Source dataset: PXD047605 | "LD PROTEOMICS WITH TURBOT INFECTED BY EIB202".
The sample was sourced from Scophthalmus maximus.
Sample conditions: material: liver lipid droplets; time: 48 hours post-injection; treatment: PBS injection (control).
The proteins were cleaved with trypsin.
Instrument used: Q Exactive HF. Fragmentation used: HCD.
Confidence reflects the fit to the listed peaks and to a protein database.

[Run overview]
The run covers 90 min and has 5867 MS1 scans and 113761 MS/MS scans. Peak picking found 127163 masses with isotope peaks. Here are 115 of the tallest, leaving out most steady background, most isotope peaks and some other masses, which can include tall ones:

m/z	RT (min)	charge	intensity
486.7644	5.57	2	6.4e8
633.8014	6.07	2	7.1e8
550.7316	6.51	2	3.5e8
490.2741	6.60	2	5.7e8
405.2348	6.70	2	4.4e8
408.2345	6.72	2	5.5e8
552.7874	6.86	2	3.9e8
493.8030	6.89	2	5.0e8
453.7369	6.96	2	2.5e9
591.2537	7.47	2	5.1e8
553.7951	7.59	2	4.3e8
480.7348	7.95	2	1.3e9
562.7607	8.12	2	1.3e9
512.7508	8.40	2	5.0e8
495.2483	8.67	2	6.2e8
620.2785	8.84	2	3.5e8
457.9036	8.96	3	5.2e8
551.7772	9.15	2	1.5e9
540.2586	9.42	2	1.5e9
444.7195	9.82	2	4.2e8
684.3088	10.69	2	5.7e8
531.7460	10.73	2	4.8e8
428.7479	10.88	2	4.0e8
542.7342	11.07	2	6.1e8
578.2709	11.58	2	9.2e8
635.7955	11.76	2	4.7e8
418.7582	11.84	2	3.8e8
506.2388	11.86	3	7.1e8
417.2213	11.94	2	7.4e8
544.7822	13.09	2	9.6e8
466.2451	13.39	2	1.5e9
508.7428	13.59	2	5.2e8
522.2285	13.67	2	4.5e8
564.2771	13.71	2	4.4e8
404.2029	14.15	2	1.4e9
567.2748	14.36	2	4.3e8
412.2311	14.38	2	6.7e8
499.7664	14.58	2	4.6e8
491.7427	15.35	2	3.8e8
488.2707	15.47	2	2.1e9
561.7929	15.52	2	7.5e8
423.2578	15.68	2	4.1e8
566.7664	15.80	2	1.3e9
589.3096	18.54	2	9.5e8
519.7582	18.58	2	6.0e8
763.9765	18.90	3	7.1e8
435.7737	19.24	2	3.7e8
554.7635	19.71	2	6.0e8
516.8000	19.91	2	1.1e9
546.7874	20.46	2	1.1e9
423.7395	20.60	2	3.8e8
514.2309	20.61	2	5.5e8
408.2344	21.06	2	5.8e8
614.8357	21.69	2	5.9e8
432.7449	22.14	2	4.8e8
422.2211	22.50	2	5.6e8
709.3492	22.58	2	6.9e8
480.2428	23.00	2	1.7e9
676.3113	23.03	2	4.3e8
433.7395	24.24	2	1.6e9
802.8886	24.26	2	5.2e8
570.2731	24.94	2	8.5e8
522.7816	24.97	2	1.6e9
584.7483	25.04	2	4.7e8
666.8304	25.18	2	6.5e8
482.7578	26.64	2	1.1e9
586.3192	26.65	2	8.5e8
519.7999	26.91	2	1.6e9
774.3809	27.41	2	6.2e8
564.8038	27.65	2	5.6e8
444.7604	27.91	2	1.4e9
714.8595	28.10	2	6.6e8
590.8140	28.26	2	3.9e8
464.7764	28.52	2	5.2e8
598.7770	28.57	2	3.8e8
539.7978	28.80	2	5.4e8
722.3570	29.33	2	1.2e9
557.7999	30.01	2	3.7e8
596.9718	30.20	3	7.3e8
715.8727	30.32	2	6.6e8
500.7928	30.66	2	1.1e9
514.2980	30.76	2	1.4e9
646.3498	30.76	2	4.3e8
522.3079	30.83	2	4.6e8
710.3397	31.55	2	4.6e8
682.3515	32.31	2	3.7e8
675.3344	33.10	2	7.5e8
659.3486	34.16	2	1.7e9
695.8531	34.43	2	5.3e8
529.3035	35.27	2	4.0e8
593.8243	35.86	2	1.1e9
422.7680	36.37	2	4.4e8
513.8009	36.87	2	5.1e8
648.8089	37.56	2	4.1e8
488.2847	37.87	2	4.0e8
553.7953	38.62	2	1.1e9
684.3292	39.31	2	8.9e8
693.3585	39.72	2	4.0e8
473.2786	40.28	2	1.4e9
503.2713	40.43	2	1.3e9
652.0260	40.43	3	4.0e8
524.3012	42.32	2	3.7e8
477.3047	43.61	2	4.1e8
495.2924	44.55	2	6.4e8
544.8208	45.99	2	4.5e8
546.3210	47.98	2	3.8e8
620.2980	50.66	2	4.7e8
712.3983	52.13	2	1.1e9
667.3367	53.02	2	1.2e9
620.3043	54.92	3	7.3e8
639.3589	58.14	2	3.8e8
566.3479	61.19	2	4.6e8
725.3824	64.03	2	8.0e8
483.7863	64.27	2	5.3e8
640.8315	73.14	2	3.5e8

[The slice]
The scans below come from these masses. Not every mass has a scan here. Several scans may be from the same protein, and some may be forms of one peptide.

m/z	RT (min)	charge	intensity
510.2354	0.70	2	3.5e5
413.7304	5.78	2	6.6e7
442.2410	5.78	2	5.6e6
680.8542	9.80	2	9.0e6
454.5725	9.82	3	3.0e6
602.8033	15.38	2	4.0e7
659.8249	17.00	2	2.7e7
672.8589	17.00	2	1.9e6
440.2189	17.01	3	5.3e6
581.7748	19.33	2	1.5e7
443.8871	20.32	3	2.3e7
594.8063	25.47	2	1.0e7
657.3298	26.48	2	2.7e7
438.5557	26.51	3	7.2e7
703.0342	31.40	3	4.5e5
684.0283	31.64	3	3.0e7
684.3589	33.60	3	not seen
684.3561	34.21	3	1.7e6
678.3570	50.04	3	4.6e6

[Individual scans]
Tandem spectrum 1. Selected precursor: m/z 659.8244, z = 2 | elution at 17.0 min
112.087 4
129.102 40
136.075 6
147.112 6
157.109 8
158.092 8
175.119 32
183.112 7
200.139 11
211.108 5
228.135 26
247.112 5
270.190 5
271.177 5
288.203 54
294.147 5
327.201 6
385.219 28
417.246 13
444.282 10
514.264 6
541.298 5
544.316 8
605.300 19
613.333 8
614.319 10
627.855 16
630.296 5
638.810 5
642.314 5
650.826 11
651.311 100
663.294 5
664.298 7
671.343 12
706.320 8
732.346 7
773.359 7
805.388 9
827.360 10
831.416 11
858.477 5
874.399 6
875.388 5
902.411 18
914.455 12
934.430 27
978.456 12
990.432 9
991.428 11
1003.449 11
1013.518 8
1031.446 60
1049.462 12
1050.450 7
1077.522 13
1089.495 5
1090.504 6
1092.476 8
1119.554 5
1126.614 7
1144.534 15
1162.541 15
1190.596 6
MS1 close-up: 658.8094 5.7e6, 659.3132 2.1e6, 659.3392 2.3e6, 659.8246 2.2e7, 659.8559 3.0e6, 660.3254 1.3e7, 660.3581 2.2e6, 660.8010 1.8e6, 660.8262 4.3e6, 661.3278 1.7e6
Rank 1: RLDEVC[Carbamidomethyl]EELR
ID confidence: almost certain
From: Ribosome binding protein 1a (rrbp1a, A0A8D3AB82)
Ion assignments: 112.09 [imm. R-NH3]; 157.11 [y1-H2O]; 158.09 [y1-NH3]; 175.12 [y1]; 270.19 [b2]; 271.18 [y2-NH3]; 288.20 [y2]; 385.22 [b3]; 417.25 [y3]; 514.26 [b4]; 613.33 [b5]; 650.83 [parent-H2O^2]; 651.31 [parent-NH3^2]; 706.32 [y5]; 773.36 [b6]; 805.39 [y6]; 902.41 [b7]; 934.43 [y7]; 1003.45 [a8]; 1031.45 [b8]; 1049.46 [y8]; 1144.53 [b9]; 1162.54 [y9]

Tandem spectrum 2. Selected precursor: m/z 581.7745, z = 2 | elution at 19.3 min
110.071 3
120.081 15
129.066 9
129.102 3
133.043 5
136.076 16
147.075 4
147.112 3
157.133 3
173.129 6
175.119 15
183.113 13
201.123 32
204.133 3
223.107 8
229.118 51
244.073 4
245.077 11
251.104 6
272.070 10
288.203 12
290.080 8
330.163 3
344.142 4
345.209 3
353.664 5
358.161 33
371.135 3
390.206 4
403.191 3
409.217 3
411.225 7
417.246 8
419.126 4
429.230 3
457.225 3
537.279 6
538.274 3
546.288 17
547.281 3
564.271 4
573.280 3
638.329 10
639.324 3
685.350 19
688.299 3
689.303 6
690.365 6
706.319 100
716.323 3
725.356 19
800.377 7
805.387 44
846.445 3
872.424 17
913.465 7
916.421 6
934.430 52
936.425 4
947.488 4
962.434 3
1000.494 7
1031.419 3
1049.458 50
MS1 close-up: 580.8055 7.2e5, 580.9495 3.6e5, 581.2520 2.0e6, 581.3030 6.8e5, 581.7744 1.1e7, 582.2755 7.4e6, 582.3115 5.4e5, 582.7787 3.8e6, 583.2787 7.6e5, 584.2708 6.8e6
Against scan 1, this peptide measures about 156.10 Da lighter. Shared peaks include scan 1's y1, y2, y3, y5, y6, y7 and y8. Moved by the same mass: that scan's b3 to 229.12 (b2 here), b4 to 358.16 (b3 here), b5 to 457.23 (b4 here).
Rank 1: LDEVC[Carbamidomethyl]EELR
ID confidence: almost certain
From: Ribosome binding protein 1a (rrbp1a, A0A8D3AB82)
Ion assignments: 133.04 [imm. C(cam)]; 175.12 [y1]; 201.12 [a2]; 229.12 [b2]; 245.08 [DE internal]; 272.07 [C[Carbamidomethyl]E-H2O internal]; 288.20 [y2]; 290.08 [C[Carbamidomethyl]E internal]; 330.16 [a3]; 353.66 [y5^2]; 358.16 [b3]; 417.25 [y3]; 419.13 [C[Carbamidomethyl]EE internal]; 457.23 [b4]; 546.29 [y4]; 706.32 [y5]; 805.39 [y6]; 916.42 [y7-H2O]; 934.43 [y7]; 1049.46 [y8]
Likely also present: YSLDPENPTK (2+), giving 147.11 [y1]; 251.10 [b2]; 685.35 [y6]; 800.38 [y7]; 913.47 [y8]; 1000.49 [y9]

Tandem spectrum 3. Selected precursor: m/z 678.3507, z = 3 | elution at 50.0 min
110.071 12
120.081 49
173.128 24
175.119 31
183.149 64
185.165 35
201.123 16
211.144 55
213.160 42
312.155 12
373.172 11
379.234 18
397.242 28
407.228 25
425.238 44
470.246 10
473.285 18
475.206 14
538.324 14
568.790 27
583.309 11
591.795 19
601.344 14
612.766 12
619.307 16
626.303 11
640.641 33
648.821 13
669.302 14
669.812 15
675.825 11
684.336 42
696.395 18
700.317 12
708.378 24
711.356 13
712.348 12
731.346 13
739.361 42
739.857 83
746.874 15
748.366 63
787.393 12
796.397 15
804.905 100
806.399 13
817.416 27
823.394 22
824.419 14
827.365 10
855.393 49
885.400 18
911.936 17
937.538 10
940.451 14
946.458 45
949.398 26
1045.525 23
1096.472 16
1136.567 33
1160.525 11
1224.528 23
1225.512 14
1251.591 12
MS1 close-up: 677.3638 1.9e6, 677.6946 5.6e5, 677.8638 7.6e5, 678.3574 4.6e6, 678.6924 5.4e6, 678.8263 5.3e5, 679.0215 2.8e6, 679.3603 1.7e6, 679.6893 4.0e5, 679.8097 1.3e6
Rank 1: [Gln->pyro-Glu]-QLSLLQANHVESEQGLQR
ID confidence: almost certain
From: Ribosome binding protein 1a (rrbp1a, A0A8D3AB82)
Ion assignments: 110.07 [imm. H]; 173.13 [LS-CO internal]; 175.12 [y1]; 201.12 [LS internal]; 312.16 [b3]; 397.24 [a4]; 407.23 [b4-H2O]; 425.24 [b4]; 473.29 [y4]; 538.32 [b5]; 591.80 [y10^2]; 601.34 [y5]; 648.82 [y11^2]; 675.83 [y12-NH3^2]; 684.34 [y12^2]; 739.36 [y13-H2O^2]; 739.86 [y13-NH3^2]; 748.37 [y13^2]; 796.40 [y14-NH3^2]; 804.91 [y14^2]; 817.42 [y7]; 946.46 [y8]; 1045.53 [y9]
Likely also present: LPITGDVIGAFGQM[Oxidation]M[Oxidation]SAHR (3+), giving 211.14 [b2]; 470.25 [y4]; 696.40 [b7]; 937.54 [b10]; 949.40 [y8]; 1096.47 [y9]; 1224.53 [y11]

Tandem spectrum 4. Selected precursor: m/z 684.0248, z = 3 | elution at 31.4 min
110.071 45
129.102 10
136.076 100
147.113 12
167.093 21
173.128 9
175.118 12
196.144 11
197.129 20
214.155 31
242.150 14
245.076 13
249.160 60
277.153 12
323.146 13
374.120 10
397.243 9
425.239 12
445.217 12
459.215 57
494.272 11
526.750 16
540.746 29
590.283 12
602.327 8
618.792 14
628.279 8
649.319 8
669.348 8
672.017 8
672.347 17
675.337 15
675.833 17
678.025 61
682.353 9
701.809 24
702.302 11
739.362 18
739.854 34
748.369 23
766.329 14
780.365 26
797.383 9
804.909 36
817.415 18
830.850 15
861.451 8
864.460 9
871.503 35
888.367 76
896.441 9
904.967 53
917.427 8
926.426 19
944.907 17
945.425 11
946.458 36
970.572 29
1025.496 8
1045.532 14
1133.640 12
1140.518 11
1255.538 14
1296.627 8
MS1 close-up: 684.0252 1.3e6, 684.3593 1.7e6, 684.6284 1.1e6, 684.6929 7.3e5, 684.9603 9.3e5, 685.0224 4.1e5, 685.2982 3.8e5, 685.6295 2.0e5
Compared with scan 3, the neutral mass is about 17.02 Da heavier. Recurring here: scan 3's y1, y7, y8, y9, y13^2 and y14^2.
Rank 1: QLSLLQANHVESEQGLQR
ID confidence: almost certain
From: Ribosome binding protein 1a (rrbp1a, A0A8D3AB82)
Ion assignments: 110.07 [imm. H]; 175.12 [y1]; 214.16 [a2]; 242.15 [b2]; 323.15 [ANH internal]; 425.24 [b4-NH3]; 494.27 [b9-H2O^2]; 675.34 [y12-H2O^2]; 675.83 [y12-NH3^2]; 678.03 [parent-H2O^3]; 739.36 [y13-H2O^2]; 739.85 [y13-NH3^2]; 748.37 [y13^2]; 804.91 [y14^2]; 817.42 [y7]; 861.45 [y15^2]; 896.44 [y16-NH3^2]; 904.97 [y16^2]; 946.46 [y8]; 1045.53 [y9]; 1296.63 [y11]

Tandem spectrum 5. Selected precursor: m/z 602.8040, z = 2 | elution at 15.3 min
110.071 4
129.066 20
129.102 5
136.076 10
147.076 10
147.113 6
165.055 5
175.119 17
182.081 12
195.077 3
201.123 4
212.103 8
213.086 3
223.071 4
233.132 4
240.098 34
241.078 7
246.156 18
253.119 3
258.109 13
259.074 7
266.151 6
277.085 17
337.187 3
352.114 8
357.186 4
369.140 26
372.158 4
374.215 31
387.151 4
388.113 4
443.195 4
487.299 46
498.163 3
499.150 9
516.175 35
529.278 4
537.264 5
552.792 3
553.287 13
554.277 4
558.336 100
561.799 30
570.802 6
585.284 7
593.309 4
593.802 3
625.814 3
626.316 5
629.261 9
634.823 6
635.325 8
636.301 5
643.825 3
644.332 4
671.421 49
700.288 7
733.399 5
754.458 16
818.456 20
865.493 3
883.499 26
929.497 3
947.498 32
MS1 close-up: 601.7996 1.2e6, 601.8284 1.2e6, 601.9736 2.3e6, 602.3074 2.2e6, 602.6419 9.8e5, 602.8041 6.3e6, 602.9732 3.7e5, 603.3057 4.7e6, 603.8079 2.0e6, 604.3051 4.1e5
Rank 1: EQEM[Oxidation]IALQAR
ID confidence: almost certain
From: Ribosome binding protein 1a (rrbp1a, A0A8D3AB82)
Ion assignments: 175.12 [y1]; 240.10 [b2-H2O]; 246.16 [y2]; 258.11 [b2]; 259.07 [EM[Oxidation]-H2O internal]; 277.09 [EM[Oxidation] internal]; 357.19 [y3-NH3]; 369.14 [b3-H2O]; 374.22 [y3]; 387.15 [b3]; 487.30 [y4]; 516.18 [b4-H2O]; 529.28 [y9-H2O^2]; 558.34 [y5]; 570.80 [parent-CH4SO^2]; 593.80 [parent-H2O^2]; 629.26 [b5-H2O]; 671.42 [y6]; 754.46 [y7-CH4SO]; 818.46 [y7]; 883.50 [y8-CH4SO]; 947.50 [y8]

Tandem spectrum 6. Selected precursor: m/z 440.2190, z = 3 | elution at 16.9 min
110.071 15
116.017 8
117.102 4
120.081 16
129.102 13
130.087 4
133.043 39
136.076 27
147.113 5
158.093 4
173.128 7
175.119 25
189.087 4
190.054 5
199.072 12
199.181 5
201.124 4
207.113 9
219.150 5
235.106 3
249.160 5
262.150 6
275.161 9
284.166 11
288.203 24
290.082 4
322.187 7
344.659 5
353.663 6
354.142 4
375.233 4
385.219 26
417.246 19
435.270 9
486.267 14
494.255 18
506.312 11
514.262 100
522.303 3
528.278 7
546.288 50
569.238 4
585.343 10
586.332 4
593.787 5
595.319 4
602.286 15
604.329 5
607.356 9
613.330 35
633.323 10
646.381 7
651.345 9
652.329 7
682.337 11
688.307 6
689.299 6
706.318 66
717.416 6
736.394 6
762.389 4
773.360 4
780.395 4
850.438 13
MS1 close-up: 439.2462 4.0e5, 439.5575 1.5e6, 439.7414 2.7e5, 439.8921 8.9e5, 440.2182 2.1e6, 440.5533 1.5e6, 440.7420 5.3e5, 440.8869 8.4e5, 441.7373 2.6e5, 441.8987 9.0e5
Same neutral mass as scan 1, at another charge and at about the same time. Recurring here: that scan's b3, b4, b5, b6, y1, y2, y3 and y5.
Rank 1: RLDEVC[Carbamidomethyl]EELR
ID confidence: almost certain
From: Ribosome binding protein 1a (rrbp1a, A0A8D3AB82)
Ion assignments: 133.04 [imm. C(cam)]; 158.09 [y1-NH3]; 175.12 [y1]; 288.20 [y2]; 290.08 [C[Carbamidomethyl]E internal]; 344.66 [y5-H2O^2]; 353.66 [y5^2]; 385.22 [b3]; 417.25 [y3]; 486.27 [a4]; 514.26 [b4]; 528.28 [y4-H2O]; 546.29 [y4]; 595.32 [b5-H2O]; 613.33 [b5]; 688.31 [y5-H2O]; 689.30 [y5-NH3]; 706.32 [y5]; 773.36 [b6]

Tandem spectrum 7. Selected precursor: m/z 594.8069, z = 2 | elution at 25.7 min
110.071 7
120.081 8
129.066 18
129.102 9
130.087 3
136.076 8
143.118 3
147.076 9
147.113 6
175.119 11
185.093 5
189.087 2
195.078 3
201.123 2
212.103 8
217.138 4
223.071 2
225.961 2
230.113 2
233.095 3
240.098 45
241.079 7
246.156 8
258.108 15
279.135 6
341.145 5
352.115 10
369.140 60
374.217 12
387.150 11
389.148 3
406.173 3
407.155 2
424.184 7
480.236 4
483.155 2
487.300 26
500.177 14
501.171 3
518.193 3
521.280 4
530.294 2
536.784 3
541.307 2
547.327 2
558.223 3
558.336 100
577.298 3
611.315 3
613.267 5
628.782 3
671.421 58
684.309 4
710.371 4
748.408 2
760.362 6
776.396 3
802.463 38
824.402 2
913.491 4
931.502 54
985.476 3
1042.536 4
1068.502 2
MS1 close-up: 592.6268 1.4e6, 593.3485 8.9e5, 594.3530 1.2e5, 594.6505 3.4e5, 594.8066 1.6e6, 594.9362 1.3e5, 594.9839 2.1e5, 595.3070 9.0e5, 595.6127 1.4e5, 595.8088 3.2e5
Compared with scan 5, the neutral mass is about 15.99 Da lighter. Recurring here: scan 5's b2, b3, y1, y2, y3, y4, y5 and y6. Shifted by that mass: scan 5's y7 to 802.46, y8 to 931.50.
Rank 1: EQEMIALQAR
ID confidence: almost certain
From: Ribosome binding protein 1a (rrbp1a, A0A8D3AB82)
Ion assignments: 175.12 [y1]; 230.11 [a2]; 240.10 [b2-H2O]; 241.08 [b2-NH3]; 246.16 [y2]; 258.11 [b2]; 369.14 [b3-H2O]; 374.22 [y3]; 387.15 [b3]; 389.15 [QEM internal]; 487.30 [y4]; 500.18 [b4-H2O]; 501.17 [b4-NH3]; 518.19 [b4]; 521.28 [y9-H2O^2]; 541.31 [y5-NH3]; 558.34 [y5]; 613.27 [b5-H2O]; 671.42 [y6]; 684.31 [b6-H2O]; 802.46 [y7]; 913.49 [y8-H2O]; 931.50 [y8]; 1042.54 [y9-NH3]

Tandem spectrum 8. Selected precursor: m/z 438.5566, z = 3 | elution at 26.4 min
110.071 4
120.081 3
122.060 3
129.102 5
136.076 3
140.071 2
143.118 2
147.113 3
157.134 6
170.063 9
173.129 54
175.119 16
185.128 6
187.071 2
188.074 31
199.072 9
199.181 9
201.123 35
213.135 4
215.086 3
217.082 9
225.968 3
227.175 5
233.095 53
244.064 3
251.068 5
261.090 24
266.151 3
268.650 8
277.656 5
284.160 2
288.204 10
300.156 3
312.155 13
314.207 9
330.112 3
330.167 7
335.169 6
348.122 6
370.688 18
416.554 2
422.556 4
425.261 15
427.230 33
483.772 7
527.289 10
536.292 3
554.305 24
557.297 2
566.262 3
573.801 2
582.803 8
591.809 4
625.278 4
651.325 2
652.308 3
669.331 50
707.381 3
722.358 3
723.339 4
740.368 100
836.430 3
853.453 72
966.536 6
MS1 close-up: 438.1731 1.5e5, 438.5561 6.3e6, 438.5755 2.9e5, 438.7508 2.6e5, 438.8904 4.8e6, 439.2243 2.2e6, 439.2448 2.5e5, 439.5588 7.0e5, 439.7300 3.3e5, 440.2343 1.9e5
Rank 1: MESLLADEHIR
ID confidence: almost certain
From: Ribosome binding protein 1a (rrbp1a, A0A8D3AB82)
Ion assignments: 110.07 [imm. H]; 157.13 [LA-CO internal]; 173.13 [SL-CO internal]; 175.12 [y1]; 185.13 [LA internal]; 187.07 [AD internal]; 199.07 [ES-H2O internal]; 199.18 [LL-CO internal]; 201.12 [SL internal]; 213.14 [y3^2]; 217.08 [ES internal]; 227.18 [LL internal]; 233.10 [a2]; 261.09 [b2]; 268.65 [y4-H2O^2]; 277.66 [y4^2]; 288.20 [y2]; 300.16 [LAD internal]; 312.16 [ESL-H2O internal]; 314.21 [SLL internal]; 330.11 [b3-H2O]; 330.17 [ESL internal]; 335.17 [y5^2]; 348.12 [b3]; 370.69 [y6^2]; 425.26 [y3]; 427.23 [y7^2]; 483.77 [y8^2]; 527.29 [y9^2]; 536.29 [y4-H2O]; 554.31 [y4]; 582.80 [y10-H2O^2]; 591.81 [y10^2]; 651.33 [y5-H2O]; 652.31 [y5-NH3]; 669.33 [y5]; 722.36 [y6-H2O]; 723.34 [y6-NH3]; 740.37 [y6]; 836.43 [y7-NH3]; 853.45 [y7]; 966.54 [y8]

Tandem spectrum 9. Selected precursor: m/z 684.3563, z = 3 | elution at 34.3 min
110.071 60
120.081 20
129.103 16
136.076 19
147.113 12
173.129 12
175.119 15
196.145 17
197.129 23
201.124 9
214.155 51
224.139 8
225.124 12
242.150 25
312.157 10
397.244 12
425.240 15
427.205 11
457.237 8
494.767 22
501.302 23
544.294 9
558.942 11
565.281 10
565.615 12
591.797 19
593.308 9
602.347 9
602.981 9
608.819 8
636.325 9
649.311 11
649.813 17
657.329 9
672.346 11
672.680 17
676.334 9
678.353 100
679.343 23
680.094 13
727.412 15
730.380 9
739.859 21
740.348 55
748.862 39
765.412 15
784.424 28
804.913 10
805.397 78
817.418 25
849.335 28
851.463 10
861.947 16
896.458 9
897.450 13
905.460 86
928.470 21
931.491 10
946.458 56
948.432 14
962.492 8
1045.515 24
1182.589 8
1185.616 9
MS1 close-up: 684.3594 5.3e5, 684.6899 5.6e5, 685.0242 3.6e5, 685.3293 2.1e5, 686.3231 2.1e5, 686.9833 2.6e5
Compared with scan 4, the neutral mass is about 0.99 Da heavier. The peaks in common include that scan's b2, y1, y7 and y8. Moved by the same mass, divided by the ion's charge: that scan's y13^2 to 748.86, y14^2 to 805.40, y15^2 to 861.95, y16^2 to 905.46.
Rank 1: QLSLLQAN[Deamidated]HVESEQGLQR
ID confidence: almost certain
From: Ribosome binding protein 1a (rrbp1a, A0A8D3AB82)
Ion assignments: 110.07 [imm. H]; 173.13 [LS-CO internal]; 175.12 [y1]; 201.12 [LS internal]; 214.16 [a2]; 224.14 [b2-H2O]; 225.12 [b2-NH3]; 242.15 [b2]; 312.16 [b3-NH3]; 425.24 [b4-NH3]; 494.77 [b9-H2O^2]; 544.29 [b10-H2O^2]; 591.80 [y10^2]; 608.82 [b11-H2O^2]; 649.31 [y11^2]; 649.81 [y11^2 iso1]; 678.35 [parent-H2O^3]; 730.38 [y6]; 739.86 [y13-H2O^2]; 740.35 [y13-NH3^2]; 748.86 [y13^2]; 805.40 [y14^2]; 817.42 [y7]; 851.46 [b8-H2O]; 861.95 [y15^2]; 896.46 [y16-H2O^2]; 905.46 [y16^2]; 946.46 [y8]; 1182.59 [y10]

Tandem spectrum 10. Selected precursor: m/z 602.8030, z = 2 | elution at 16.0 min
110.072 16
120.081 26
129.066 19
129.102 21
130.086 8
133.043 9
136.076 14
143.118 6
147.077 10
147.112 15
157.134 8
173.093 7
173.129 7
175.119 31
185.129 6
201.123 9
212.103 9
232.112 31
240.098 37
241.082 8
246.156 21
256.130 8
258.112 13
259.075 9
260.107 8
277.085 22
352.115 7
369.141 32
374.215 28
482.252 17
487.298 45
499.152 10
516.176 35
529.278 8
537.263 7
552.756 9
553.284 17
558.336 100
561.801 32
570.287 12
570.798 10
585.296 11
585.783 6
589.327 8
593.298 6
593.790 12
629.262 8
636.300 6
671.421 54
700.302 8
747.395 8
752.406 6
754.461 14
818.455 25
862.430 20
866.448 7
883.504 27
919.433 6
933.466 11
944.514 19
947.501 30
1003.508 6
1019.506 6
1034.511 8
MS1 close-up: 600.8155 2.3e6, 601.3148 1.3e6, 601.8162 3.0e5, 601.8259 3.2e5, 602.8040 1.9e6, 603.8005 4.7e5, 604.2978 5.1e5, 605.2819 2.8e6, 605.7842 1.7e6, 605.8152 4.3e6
Same precursor as scan 5. Shared peaks include that scan's y1, y2, y3, y4, y5, y6, y7 and y8.
Rank 1: EQEM[Oxidation]IALQAR
ID confidence: almost certain
From: Ribosome binding protein 1a (rrbp1a, A0A8D3AB82)
Ion assignments: 157.13 [IA-CO internal]; 175.12 [y1]; 185.13 [IA internal]; 240.10 [b2-H2O]; 241.08 [b2-NH3]; 246.16 [y2]; 258.11 [b2]; 259.08 [EM[Oxidation]-H2O internal]; 277.09 [EM[Oxidation] internal]; 369.14 [b3-H2O]; 374.22 [y3]; 487.30 [y4]; 516.18 [b4-H2O]; 529.28 [y9-H2O^2]; 558.34 [y5]; 629.26 [b5-H2O]; 671.42 [y6]; 700.30 [b6-H2O]; 754.46 [y7-CH4SO]; 818.46 [y7]; 883.50 [y8-CH4SO]; 947.50 [y8]

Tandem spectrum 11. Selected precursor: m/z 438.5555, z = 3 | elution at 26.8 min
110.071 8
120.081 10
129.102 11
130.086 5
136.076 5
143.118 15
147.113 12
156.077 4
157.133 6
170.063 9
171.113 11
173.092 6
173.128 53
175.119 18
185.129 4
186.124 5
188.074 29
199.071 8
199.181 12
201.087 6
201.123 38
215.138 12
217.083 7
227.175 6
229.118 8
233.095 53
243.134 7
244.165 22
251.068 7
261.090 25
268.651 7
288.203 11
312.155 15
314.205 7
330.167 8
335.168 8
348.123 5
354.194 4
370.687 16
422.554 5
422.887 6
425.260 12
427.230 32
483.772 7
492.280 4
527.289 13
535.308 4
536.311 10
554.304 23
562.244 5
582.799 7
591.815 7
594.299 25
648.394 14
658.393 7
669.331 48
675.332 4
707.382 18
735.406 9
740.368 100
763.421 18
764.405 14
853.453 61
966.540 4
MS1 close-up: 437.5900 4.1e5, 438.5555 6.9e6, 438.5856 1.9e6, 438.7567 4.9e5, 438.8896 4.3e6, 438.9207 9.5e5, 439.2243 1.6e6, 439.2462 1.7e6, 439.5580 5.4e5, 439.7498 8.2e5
The same precursor as scan 8 and at about the same time. The peaks in common include scan 8's y6, y6^2, y7, y7^2, y8, y8^2, y9^2 and y10^2.
Rank 1: MESLLADEHIR
ID confidence: almost certain
From: Ribosome binding protein 1a (rrbp1a, A0A8D3AB82)
Ion assignments: 110.07 [imm. H]; 157.13 [LA-CO internal]; 173.13 [SL-CO internal]; 175.12 [y1]; 185.13 [LA internal]; 199.07 [ES-H2O internal]; 199.18 [LL-CO internal]; 201.12 [SL internal]; 217.08 [ES internal]; 227.18 [LL internal]; 233.10 [a2]; 261.09 [b2]; 268.65 [y4-H2O^2]; 288.20 [y2]; 312.16 [ESL-H2O internal]; 314.21 [SLL internal]; 330.17 [ESL internal]; 335.17 [y5^2]; 348.12 [b3]; 370.69 [y6^2]; 425.26 [y3]; 427.23 [y7^2]; 483.77 [y8^2]; 527.29 [y9^2]; 554.30 [y4]; 582.80 [y10-H2O^2]; 591.82 [y10^2]; 669.33 [y5]; 740.37 [y6]; 853.45 [y7]; 966.54 [y8]

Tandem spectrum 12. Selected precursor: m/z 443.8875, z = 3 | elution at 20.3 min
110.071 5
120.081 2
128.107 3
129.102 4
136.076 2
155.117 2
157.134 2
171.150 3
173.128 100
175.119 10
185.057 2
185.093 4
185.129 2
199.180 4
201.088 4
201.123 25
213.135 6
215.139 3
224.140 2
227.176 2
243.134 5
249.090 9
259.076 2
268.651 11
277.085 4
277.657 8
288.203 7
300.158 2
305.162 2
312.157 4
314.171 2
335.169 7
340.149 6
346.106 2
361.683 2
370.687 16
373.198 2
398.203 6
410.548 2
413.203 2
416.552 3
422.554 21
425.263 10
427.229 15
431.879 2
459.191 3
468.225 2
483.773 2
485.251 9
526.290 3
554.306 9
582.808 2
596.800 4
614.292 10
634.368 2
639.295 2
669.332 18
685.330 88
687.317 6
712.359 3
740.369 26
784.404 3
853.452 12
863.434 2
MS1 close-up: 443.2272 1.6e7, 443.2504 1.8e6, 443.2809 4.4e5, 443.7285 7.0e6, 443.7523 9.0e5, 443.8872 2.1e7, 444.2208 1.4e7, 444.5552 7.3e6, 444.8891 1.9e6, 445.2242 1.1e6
Relative to scan 8, this peptide measures about 15.99 Da heavier. Shared peaks include scan 8's y4^2, y5, y5^2, y6, y6^2, y7, y7^2 and y8^2. Shifted by that mass: that scan's b2 to 277.09.
Rank 1: M[Oxidation]ESLLADEHIR
ID confidence: almost certain
From: Ribosome binding protein 1a (rrbp1a, A0A8D3AB82)
Ion assignments: 110.07 [imm. H]; 175.12 [y1]; 213.14 [y3^2]; 249.09 [a2]; 259.08 [b2-H2O]; 268.65 [y4-H2O^2]; 277.09 [b2]; 277.66 [y4^2]; 288.20 [y2]; 300.16 [LAD internal]; 335.17 [y5^2]; 346.11 [b3-H2O]; 361.68 [y6-H2O^2]; 370.69 [y6^2]; 413.20 [b4-CH4SO]; 422.55 [parent-CH4SO^3]; 425.26 [y3]; 427.23 [y7^2]; 459.19 [b4-H2O]; 483.77 [y8^2]; 526.29 [b5-CH4SO]; 554.31 [y4]; 582.81 [y10-H2O^2]; 669.33 [y5]; 740.37 [y6]; 853.45 [y7]

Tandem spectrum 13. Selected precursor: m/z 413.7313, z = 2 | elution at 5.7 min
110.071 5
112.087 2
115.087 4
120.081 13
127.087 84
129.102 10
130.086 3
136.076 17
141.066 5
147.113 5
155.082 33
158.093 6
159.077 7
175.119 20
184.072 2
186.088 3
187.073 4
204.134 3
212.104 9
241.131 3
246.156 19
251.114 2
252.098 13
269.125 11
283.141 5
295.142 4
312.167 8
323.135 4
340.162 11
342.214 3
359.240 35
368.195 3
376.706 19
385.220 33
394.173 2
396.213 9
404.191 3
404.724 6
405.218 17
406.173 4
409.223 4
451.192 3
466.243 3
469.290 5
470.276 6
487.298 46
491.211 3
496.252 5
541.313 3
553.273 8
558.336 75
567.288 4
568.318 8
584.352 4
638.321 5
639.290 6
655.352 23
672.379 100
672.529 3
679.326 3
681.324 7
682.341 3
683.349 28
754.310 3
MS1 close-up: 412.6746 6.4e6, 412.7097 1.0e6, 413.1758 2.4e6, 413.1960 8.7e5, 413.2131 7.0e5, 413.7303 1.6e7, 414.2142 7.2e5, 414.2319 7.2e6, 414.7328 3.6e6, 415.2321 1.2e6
Rank 1: GPNAQLAR
ID confidence: almost certain
From: Ribosome binding protein 1a (rrbp1a, A0A8D3AB82)
Ion assignments: 112.09 [imm. R-NH3]; 127.09 [a2]; 155.08 [b2]; 158.09 [y1-NH3]; 175.12 [y1]; 186.09 [NA internal]; 212.10 [PN internal]; 241.13 [a3]; 246.16 [y2]; 251.11 [b3-H2O]; 252.10 [b3-NH3]; 269.13 [b3]; 283.14 [PNA internal]; 312.17 [a4]; 323.14 [b4-NH3]; 340.16 [b4]; 342.21 [y3-NH3]; 359.24 [y3]; 376.71 [y7-NH3^2]; 385.22 [y7^2]; 404.72 [parent-H2O^2]; 405.22 [parent-NH3^2]; 451.19 [b5-NH3]; 469.29 [y4-H2O]; 470.28 [y4-NH3]; 487.30 [y4]; 541.31 [y5-NH3]; 558.34 [y5]; 655.35 [y6-NH3]; 672.38 [y6]

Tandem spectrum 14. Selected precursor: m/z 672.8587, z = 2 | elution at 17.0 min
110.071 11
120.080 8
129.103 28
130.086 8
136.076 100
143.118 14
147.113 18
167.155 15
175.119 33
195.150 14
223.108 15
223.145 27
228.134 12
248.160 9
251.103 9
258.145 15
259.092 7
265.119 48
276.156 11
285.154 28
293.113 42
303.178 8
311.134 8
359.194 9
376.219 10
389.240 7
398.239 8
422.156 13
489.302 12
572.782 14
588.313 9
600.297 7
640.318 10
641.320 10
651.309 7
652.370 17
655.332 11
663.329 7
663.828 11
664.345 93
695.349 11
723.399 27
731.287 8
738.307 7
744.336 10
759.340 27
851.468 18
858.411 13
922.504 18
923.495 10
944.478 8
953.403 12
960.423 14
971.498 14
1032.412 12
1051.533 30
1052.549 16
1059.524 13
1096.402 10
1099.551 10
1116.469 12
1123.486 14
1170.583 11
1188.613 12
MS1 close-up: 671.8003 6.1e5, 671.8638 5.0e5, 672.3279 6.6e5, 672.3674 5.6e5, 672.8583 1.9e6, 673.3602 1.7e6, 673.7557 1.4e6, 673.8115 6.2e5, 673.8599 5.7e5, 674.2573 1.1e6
Rank 1: REQEMIALQAR
ID confidence: almost certain
From: Ribosome binding protein 1a (rrbp1a, A0A8D3AB82)
Ion assignments: 175.12 [y1]; 664.35 [parent-NH3^2]; 858.41 [b7]; 971.50 [b8]; 1099.55 [b9]; 1170.58 [b10]; 1188.61 [y10]

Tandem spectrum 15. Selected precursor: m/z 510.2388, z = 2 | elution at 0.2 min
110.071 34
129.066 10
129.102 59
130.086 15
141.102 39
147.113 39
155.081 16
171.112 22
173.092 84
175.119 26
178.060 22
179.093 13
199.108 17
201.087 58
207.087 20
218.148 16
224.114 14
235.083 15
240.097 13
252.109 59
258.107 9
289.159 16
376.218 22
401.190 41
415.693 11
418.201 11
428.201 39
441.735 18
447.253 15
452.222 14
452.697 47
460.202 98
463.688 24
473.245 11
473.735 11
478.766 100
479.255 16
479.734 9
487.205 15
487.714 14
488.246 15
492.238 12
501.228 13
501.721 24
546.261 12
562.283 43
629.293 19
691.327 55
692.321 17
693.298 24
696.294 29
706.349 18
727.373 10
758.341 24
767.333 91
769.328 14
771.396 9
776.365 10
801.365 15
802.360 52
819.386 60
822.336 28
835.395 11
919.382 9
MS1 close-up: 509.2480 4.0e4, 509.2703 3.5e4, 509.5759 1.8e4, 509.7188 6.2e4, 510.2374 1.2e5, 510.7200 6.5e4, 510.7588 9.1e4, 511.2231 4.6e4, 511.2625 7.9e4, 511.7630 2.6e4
Rank 1: AEQEDASAAK
ID confidence: almost certain
From: Ribosome binding protein 1a (rrbp1a, A0A8D3AB82)
Ion assignments: 129.10 [y1-H2O]; 130.09 [y1-NH3]; 147.11 [y1]; 173.09 [a2]; 201.09 [b2]; 218.15 [y2]; 376.22 [y4]; 401.19 [y8-H2O^2]; 447.25 [y5]; 501.23 [parent-H2O^2]; 501.72 [parent-NH3^2]; 562.28 [y6]; 691.33 [y7]; 802.36 [y8-NH3]; 819.39 [y8]

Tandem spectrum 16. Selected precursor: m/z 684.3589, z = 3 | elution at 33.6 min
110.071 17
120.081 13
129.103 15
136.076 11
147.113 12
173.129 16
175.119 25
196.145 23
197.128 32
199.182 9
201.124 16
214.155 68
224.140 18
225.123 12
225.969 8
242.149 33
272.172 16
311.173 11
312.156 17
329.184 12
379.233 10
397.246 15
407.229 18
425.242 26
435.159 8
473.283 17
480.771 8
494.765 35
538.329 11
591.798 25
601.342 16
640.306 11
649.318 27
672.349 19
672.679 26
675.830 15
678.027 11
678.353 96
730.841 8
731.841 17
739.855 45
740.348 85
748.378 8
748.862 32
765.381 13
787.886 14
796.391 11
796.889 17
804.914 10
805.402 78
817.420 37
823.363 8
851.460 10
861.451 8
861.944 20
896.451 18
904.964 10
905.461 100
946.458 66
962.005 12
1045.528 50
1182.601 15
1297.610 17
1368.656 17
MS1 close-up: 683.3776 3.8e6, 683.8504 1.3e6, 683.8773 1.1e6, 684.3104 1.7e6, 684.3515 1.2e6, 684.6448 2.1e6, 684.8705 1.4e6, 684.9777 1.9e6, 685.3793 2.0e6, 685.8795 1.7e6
The same precursor as scan 9. Recurring here: scan 9's y8, y10, y10^2, y11^2, y13^2, y14^2, y15^2 and y16^2.
Rank 1: QLSLLQAN[Deamidated]HVESEQGLQR
ID confidence: almost certain
From: Ribosome binding protein 1a (rrbp1a, A0A8D3AB82)
Ion assignments: 110.07 [imm. H]; 173.13 [LS-CO internal]; 175.12 [y1]; 201.12 [LS internal]; 214.16 [a2]; 224.14 [b2-H2O]; 225.12 [b2-NH3]; 242.15 [b2]; 311.17 [b3-H2O]; 312.16 [b3-NH3]; 329.18 [b3]; 425.24 [b4-NH3]; 473.28 [y4]; 494.77 [b9-H2O^2]; 538.33 [b5-NH3]; 591.80 [y10^2]; 601.34 [y5]; 640.31 [y11-H2O^2]; 649.32 [y11^2]; 675.83 [y12-H2O^2]; 678.35 [parent-H2O^3]; 739.86 [y13-H2O^2]; 740.35 [y13-NH3^2]; 748.86 [y13^2]; 796.39 [y14-H2O^2]; 796.89 [y14-NH3^2]; 805.40 [y14^2]; 817.42 [y7]; 851.46 [b8-H2O]; 861.94 [y15^2]; 896.45 [y16-H2O^2]; 905.46 [y16^2]; 946.46 [y8]; 962.01 [y17^2]; 1045.53 [y9]; 1182.60 [y10]; 1297.61 [y11]; 1368.66 [y12]

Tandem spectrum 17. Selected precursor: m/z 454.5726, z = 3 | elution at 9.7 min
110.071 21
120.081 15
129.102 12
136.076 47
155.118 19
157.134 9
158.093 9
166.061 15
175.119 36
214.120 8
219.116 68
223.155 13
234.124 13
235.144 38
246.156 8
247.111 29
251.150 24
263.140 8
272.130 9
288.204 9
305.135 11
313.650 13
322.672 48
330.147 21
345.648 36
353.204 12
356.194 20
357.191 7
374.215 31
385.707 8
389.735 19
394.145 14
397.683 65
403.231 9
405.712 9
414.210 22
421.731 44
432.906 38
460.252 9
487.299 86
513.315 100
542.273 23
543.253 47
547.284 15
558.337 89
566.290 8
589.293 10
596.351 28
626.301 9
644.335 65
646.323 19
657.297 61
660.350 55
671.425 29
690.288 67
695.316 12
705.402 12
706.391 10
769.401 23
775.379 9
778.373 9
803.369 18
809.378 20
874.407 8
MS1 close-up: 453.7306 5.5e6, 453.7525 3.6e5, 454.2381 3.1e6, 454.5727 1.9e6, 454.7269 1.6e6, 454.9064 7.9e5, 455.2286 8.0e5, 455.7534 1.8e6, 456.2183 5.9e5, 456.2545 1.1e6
Rank 1: REQEM[Oxidation]IALQAR with an M+1 precursor
ID confidence: almost certain
From: Ribosome binding protein 1a (rrbp1a, A0A8D3AB82)
Ion assignments: 158.09 [y1-NH3]; 175.12 [y1]; 246.16 [y2]; 272.13 [b4^2]; 345.65 [b5^2]; 357.19 [y3-NH3]; 374.22 [y3]; 414.21 [b3]; 432.91 [parent-CH4SO^3]; 487.30 [y4]; 543.25 [b4]; 558.34 [y5]; 671.43 [y6]; 690.29 [b5]; 775.38 [a6]; 803.37 [b6]; 874.41 [b7]

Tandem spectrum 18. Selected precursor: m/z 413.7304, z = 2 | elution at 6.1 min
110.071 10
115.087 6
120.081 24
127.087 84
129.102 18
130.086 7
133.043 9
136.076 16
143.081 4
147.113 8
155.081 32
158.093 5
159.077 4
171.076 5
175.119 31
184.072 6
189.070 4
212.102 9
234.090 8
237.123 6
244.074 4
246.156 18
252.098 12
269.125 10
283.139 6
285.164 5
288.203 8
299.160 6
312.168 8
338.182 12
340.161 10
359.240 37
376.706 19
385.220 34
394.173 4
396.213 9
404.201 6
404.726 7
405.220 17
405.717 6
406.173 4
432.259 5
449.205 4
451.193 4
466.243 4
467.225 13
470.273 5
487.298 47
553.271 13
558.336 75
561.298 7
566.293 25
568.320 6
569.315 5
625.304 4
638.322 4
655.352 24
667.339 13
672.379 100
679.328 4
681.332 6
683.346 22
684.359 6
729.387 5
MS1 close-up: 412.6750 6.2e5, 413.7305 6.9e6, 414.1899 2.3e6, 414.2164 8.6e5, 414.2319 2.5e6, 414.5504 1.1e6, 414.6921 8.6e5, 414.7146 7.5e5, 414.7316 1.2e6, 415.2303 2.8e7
The same precursor as scan 13 and at about the same time. Recurring here: scan 13's b4, y1, y2, y3, y4, y5, y6 and y7^2.
Rank 1: GPNAQLAR
ID confidence: almost certain
From: Ribosome binding protein 1a (rrbp1a, A0A8D3AB82)
Ion assignments: 127.09 [a2]; 155.08 [b2]; 158.09 [y1-NH3]; 175.12 [y1]; 212.10 [PN internal]; 246.16 [y2]; 252.10 [b3-NH3]; 269.13 [b3]; 283.14 [PNA internal]; 312.17 [a4]; 340.16 [b4]; 359.24 [y3]; 376.71 [y7-NH3^2]; 385.22 [y7^2]; 404.73 [parent-H2O^2]; 405.22 [parent-NH3^2]; 451.19 [b5-NH3]; 470.27 [y4-NH3]; 487.30 [y4]; 558.34 [y5]; 655.35 [y6-NH3]; 672.38 [y6]

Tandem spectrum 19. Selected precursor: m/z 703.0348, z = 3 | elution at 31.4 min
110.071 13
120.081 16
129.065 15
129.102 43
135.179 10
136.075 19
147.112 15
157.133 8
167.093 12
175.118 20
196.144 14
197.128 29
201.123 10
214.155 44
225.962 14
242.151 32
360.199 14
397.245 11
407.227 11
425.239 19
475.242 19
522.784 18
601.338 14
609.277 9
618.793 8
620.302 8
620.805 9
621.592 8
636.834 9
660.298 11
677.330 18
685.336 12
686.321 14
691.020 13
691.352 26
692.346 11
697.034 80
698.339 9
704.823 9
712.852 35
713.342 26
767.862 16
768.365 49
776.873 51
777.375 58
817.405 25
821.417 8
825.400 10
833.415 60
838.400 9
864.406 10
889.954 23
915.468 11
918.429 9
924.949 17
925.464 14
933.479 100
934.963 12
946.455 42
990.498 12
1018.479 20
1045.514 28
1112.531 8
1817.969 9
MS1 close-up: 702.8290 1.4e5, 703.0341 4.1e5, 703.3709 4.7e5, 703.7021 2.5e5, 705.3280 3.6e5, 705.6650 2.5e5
Compared with scan 4, the neutral mass is about 57.03 Da heavier. The peaks in common include that scan's b2, y1, y7, y8 and y9. Moved by the same mass, divided by the ion's charge: that scan's y13^2 to 776.87, y14^2 to 833.42, y15^2 to 889.95, y16^2 to 933.48.
Rank 1: QLSLLQANH[Carbamidomethyl]VESEQGLQR
ID confidence: highly likely
From: Ribosome binding protein 1a (rrbp1a, A0A8D3AB82)
Ion assignments: 110.07 [imm. H]; 175.12 [y1]; 201.12 [LS internal]; 214.16 [a2]; 242.15 [b2]; 425.24 [b4-NH3]; 522.78 [b9-H2O^2]; 601.34 [y5]; 620.30 [y10^2]; 620.81 [y10^2 iso1]; 636.83 [b11-H2O^2]; 677.33 [y11^2]; 697.03 [parent-H2O^3]; 712.85 [y12^2]; 767.86 [y13-H2O^2]; 768.37 [y13-NH3^2]; 776.87 [y13^2]; 777.38 [y13^2 iso1]; 817.41 [y7]; 833.42 [y14^2]; 889.95 [y15^2]; 924.95 [y16-NH3^2]; 933.48 [y16^2]; 946.46 [y8]; 1045.51 [y9]

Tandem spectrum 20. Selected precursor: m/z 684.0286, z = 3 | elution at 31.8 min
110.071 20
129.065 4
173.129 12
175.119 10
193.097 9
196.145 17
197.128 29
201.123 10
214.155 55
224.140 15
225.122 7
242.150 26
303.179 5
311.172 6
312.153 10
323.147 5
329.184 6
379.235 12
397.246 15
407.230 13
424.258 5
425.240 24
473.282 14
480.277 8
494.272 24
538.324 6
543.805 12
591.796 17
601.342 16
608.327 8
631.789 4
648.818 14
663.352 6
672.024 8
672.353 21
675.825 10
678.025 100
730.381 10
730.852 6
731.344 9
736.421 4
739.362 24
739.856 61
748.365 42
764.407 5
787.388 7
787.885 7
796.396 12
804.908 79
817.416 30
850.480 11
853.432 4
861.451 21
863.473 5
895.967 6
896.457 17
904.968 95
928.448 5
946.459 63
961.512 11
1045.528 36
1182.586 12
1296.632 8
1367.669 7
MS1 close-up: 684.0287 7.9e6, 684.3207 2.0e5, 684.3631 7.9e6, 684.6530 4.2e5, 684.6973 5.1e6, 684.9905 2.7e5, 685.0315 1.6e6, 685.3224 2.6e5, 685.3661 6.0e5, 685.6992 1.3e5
Same precursor as scan 4 and at about the same time. The peaks in common include scan 4's y7, y8, y9, y11, y13^2, y14^2, y15^2 and y16^2.
Rank 1: QLSLLQANHVESEQGLQR
ID confidence: almost certain
From: Ribosome binding protein 1a (rrbp1a, A0A8D3AB82)
Ion assignments: 110.07 [imm. H]; 173.13 [LS-CO internal]; 175.12 [y1]; 201.12 [LS internal]; 214.16 [a2]; 224.14 [b2-H2O]; 225.12 [b2-NH3]; 242.15 [b2]; 303.18 [y2]; 311.17 [b3-H2O]; 312.15 [b3-NH3]; 323.15 [ANH internal]; 329.18 [b3]; 424.26 [b4-H2O]; 425.24 [b4-NH3]; 473.28 [y4]; 494.27 [b9-H2O^2]; 538.32 [b5-NH3]; 543.81 [b10-H2O^2]; 591.80 [y10^2]; 601.34 [y5]; 608.33 [b11-H2O^2]; 648.82 [y11^2]; 675.83 [y12-NH3^2]; 678.03 [parent-H2O^3]; 730.38 [y6]; 739.36 [y13-H2O^2]; 739.86 [y13-NH3^2]; 748.37 [y13^2]; 796.40 [y14-NH3^2]; 804.91 [y14^2]; 817.42 [y7]; 850.48 [b8-H2O]; 861.45 [y15^2]; 895.97 [y16-H2O^2]; 896.46 [y16-NH3^2]; 904.97 [y16^2]; 928.45 [y8-H2O]; 946.46 [y8]; 961.51 [y17^2]; 1045.53 [y9]; 1182.59 [y10]; 1296.63 [y11]; 1367.67 [y12]

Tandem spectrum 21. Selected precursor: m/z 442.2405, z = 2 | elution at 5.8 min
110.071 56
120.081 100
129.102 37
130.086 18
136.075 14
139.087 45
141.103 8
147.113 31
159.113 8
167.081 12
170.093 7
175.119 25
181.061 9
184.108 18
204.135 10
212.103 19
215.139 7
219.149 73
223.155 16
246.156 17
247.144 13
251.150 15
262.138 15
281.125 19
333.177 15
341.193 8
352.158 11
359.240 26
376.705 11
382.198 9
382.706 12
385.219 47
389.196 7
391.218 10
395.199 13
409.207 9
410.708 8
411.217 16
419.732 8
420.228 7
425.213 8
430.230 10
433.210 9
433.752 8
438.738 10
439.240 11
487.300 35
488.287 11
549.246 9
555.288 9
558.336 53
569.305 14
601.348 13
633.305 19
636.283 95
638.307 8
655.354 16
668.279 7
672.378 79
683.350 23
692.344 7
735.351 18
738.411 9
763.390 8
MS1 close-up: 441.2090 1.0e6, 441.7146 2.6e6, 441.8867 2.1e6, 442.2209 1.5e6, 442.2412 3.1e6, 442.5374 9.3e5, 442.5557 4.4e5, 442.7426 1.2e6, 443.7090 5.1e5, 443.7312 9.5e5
Relative to scan 13, the neutral mass is about 57.02 Da heavier. Shared peaks include scan 13's y1, y2, y3, y4, y5, y6 and y7^2. Moved by the same mass: scan 13's b2 to 212.10.
Rank 1: [Carbamidomethyl]-GPNAQLAR
ID confidence: more likely than not
From: Ribosome binding protein 1a (rrbp1a, A0A8D3AB82), if the peptide is right
Ion assignments: 175.12 [y1]; 184.11 [a2]; 212.10 [b2]; 246.16 [y2]; 359.24 [y3]; 376.71 [y7-NH3^2]; 385.22 [y7^2]; 487.30 [y4]; 558.34 [y5]; 655.35 [y6-NH3]; 672.38 [y6]

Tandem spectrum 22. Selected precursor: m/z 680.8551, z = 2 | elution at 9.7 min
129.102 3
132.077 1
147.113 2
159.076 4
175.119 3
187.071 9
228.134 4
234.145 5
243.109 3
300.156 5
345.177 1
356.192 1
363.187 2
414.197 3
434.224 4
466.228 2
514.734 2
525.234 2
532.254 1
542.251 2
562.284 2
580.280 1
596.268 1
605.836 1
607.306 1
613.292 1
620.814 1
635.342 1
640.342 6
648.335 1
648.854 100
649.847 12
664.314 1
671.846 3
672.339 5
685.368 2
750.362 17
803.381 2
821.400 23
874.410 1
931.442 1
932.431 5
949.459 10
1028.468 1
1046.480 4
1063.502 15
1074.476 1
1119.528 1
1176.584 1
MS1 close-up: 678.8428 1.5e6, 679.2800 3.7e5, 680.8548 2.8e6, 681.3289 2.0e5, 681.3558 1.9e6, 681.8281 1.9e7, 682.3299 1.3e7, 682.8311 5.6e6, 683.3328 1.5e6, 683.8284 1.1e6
Rank 1: IAEEKAREAESK
ID confidence: more likely than not
Ion assignments: 129.10 [y1-H2O]; 147.11 [y1]; 234.15 [y2]; 345.18 [y3-H2O]; 363.19 [y3]; 434.22 [y4]; 580.28 [y10-NH3^2]; 671.85 [parent-H2O^2]; 672.34 [parent-NH3^2]; 1176.58 [y10]

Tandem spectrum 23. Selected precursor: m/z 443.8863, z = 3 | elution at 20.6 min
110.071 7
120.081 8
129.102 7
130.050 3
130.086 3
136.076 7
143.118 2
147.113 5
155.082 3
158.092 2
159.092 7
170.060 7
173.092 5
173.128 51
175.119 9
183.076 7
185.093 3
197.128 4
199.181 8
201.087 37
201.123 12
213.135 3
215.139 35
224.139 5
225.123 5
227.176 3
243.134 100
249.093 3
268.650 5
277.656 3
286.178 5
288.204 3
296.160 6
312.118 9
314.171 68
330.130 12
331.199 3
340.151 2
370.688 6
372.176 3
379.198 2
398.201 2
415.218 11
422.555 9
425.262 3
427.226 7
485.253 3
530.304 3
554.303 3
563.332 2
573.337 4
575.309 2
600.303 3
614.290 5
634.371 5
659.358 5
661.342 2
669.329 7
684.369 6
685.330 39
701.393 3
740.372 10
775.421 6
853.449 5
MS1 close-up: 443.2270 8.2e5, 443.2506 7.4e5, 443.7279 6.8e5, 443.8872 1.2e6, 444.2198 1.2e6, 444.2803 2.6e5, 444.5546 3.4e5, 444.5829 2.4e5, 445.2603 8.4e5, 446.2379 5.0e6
Same precursor as scan 12 and at about the same time. The peaks in common include that scan's y3^2, y4, y4^2, y5, y6, y6^2, y7 and y7^2.
Rank 1: M[Oxidation]ESLLADEHIR
ID confidence: highly likely
From: Ribosome binding protein 1a (rrbp1a, A0A8D3AB82)
Ion assignments: 110.07 [imm. H]; 158.09 [y1-NH3]; 175.12 [y1]; 213.14 [y3^2]; 249.09 [a2]; 268.65 [y4-H2O^2]; 277.66 [y4^2]; 288.20 [y2]; 370.69 [y6^2]; 422.56 [parent-CH4SO^3]; 425.26 [y3]; 427.23 [y7^2]; 554.30 [y4]; 669.33 [y5]; 740.37 [y6]; 853.45 [y7]

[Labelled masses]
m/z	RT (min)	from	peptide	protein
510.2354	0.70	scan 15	AEQEDASAAK	rrbp1a
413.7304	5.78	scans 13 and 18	GPNAQLAR	rrbp1a
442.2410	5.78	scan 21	[Carbamidomethyl]-GPNAQLAR (uncertain)	rrbp1a, if the peptide is right
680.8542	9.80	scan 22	IAEEKAREAESK (uncertain)	-
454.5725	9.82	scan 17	REQEM[Oxidation]IALQAR with an M+1 precursor	rrbp1a
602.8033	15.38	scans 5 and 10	EQEM[Oxidation]IALQAR	rrbp1a
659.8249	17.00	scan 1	RLDEVC[Carbamidomethyl]EELR	rrbp1a
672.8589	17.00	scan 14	REQEMIALQAR	rrbp1a
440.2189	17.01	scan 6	RLDEVC[Carbamidomethyl]EELR	rrbp1a
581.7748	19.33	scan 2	LDEVC[Carbamidomethyl]EELR	rrbp1a
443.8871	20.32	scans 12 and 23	M[Oxidation]ESLLADEHIR	rrbp1a
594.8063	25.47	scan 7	EQEMIALQAR	rrbp1a
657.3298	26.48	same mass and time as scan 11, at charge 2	MESLLADEHIR	rrbp1a
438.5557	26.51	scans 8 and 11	MESLLADEHIR	rrbp1a
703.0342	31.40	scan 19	QLSLLQANH[Carbamidomethyl]VESEQGLQR	rrbp1a
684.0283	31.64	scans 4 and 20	QLSLLQANHVESEQGLQR	rrbp1a
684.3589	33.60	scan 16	QLSLLQAN[Deamidated]HVESEQGLQR	rrbp1a
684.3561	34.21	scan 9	QLSLLQAN[Deamidated]HVESEQGLQR	rrbp1a
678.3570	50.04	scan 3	[Gln->pyro-Glu]-QLSLLQANHVESEQGLQR	rrbp1a

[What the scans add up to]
- Scans 1, 2, 3, 4, 5, 6, 7, 8, 9, 10, 11, 12, 13, 14, 15, 16, 17, 18, 19, 20 and 23: 8 peptides of Ribosome binding protein 1a (rrbp1a, A0A8D3AB82). These scans cover residues 424-433, 464-474, 503-510, 555-565 and 578-605 of its 1144 residues. Scan 21 may belong here too.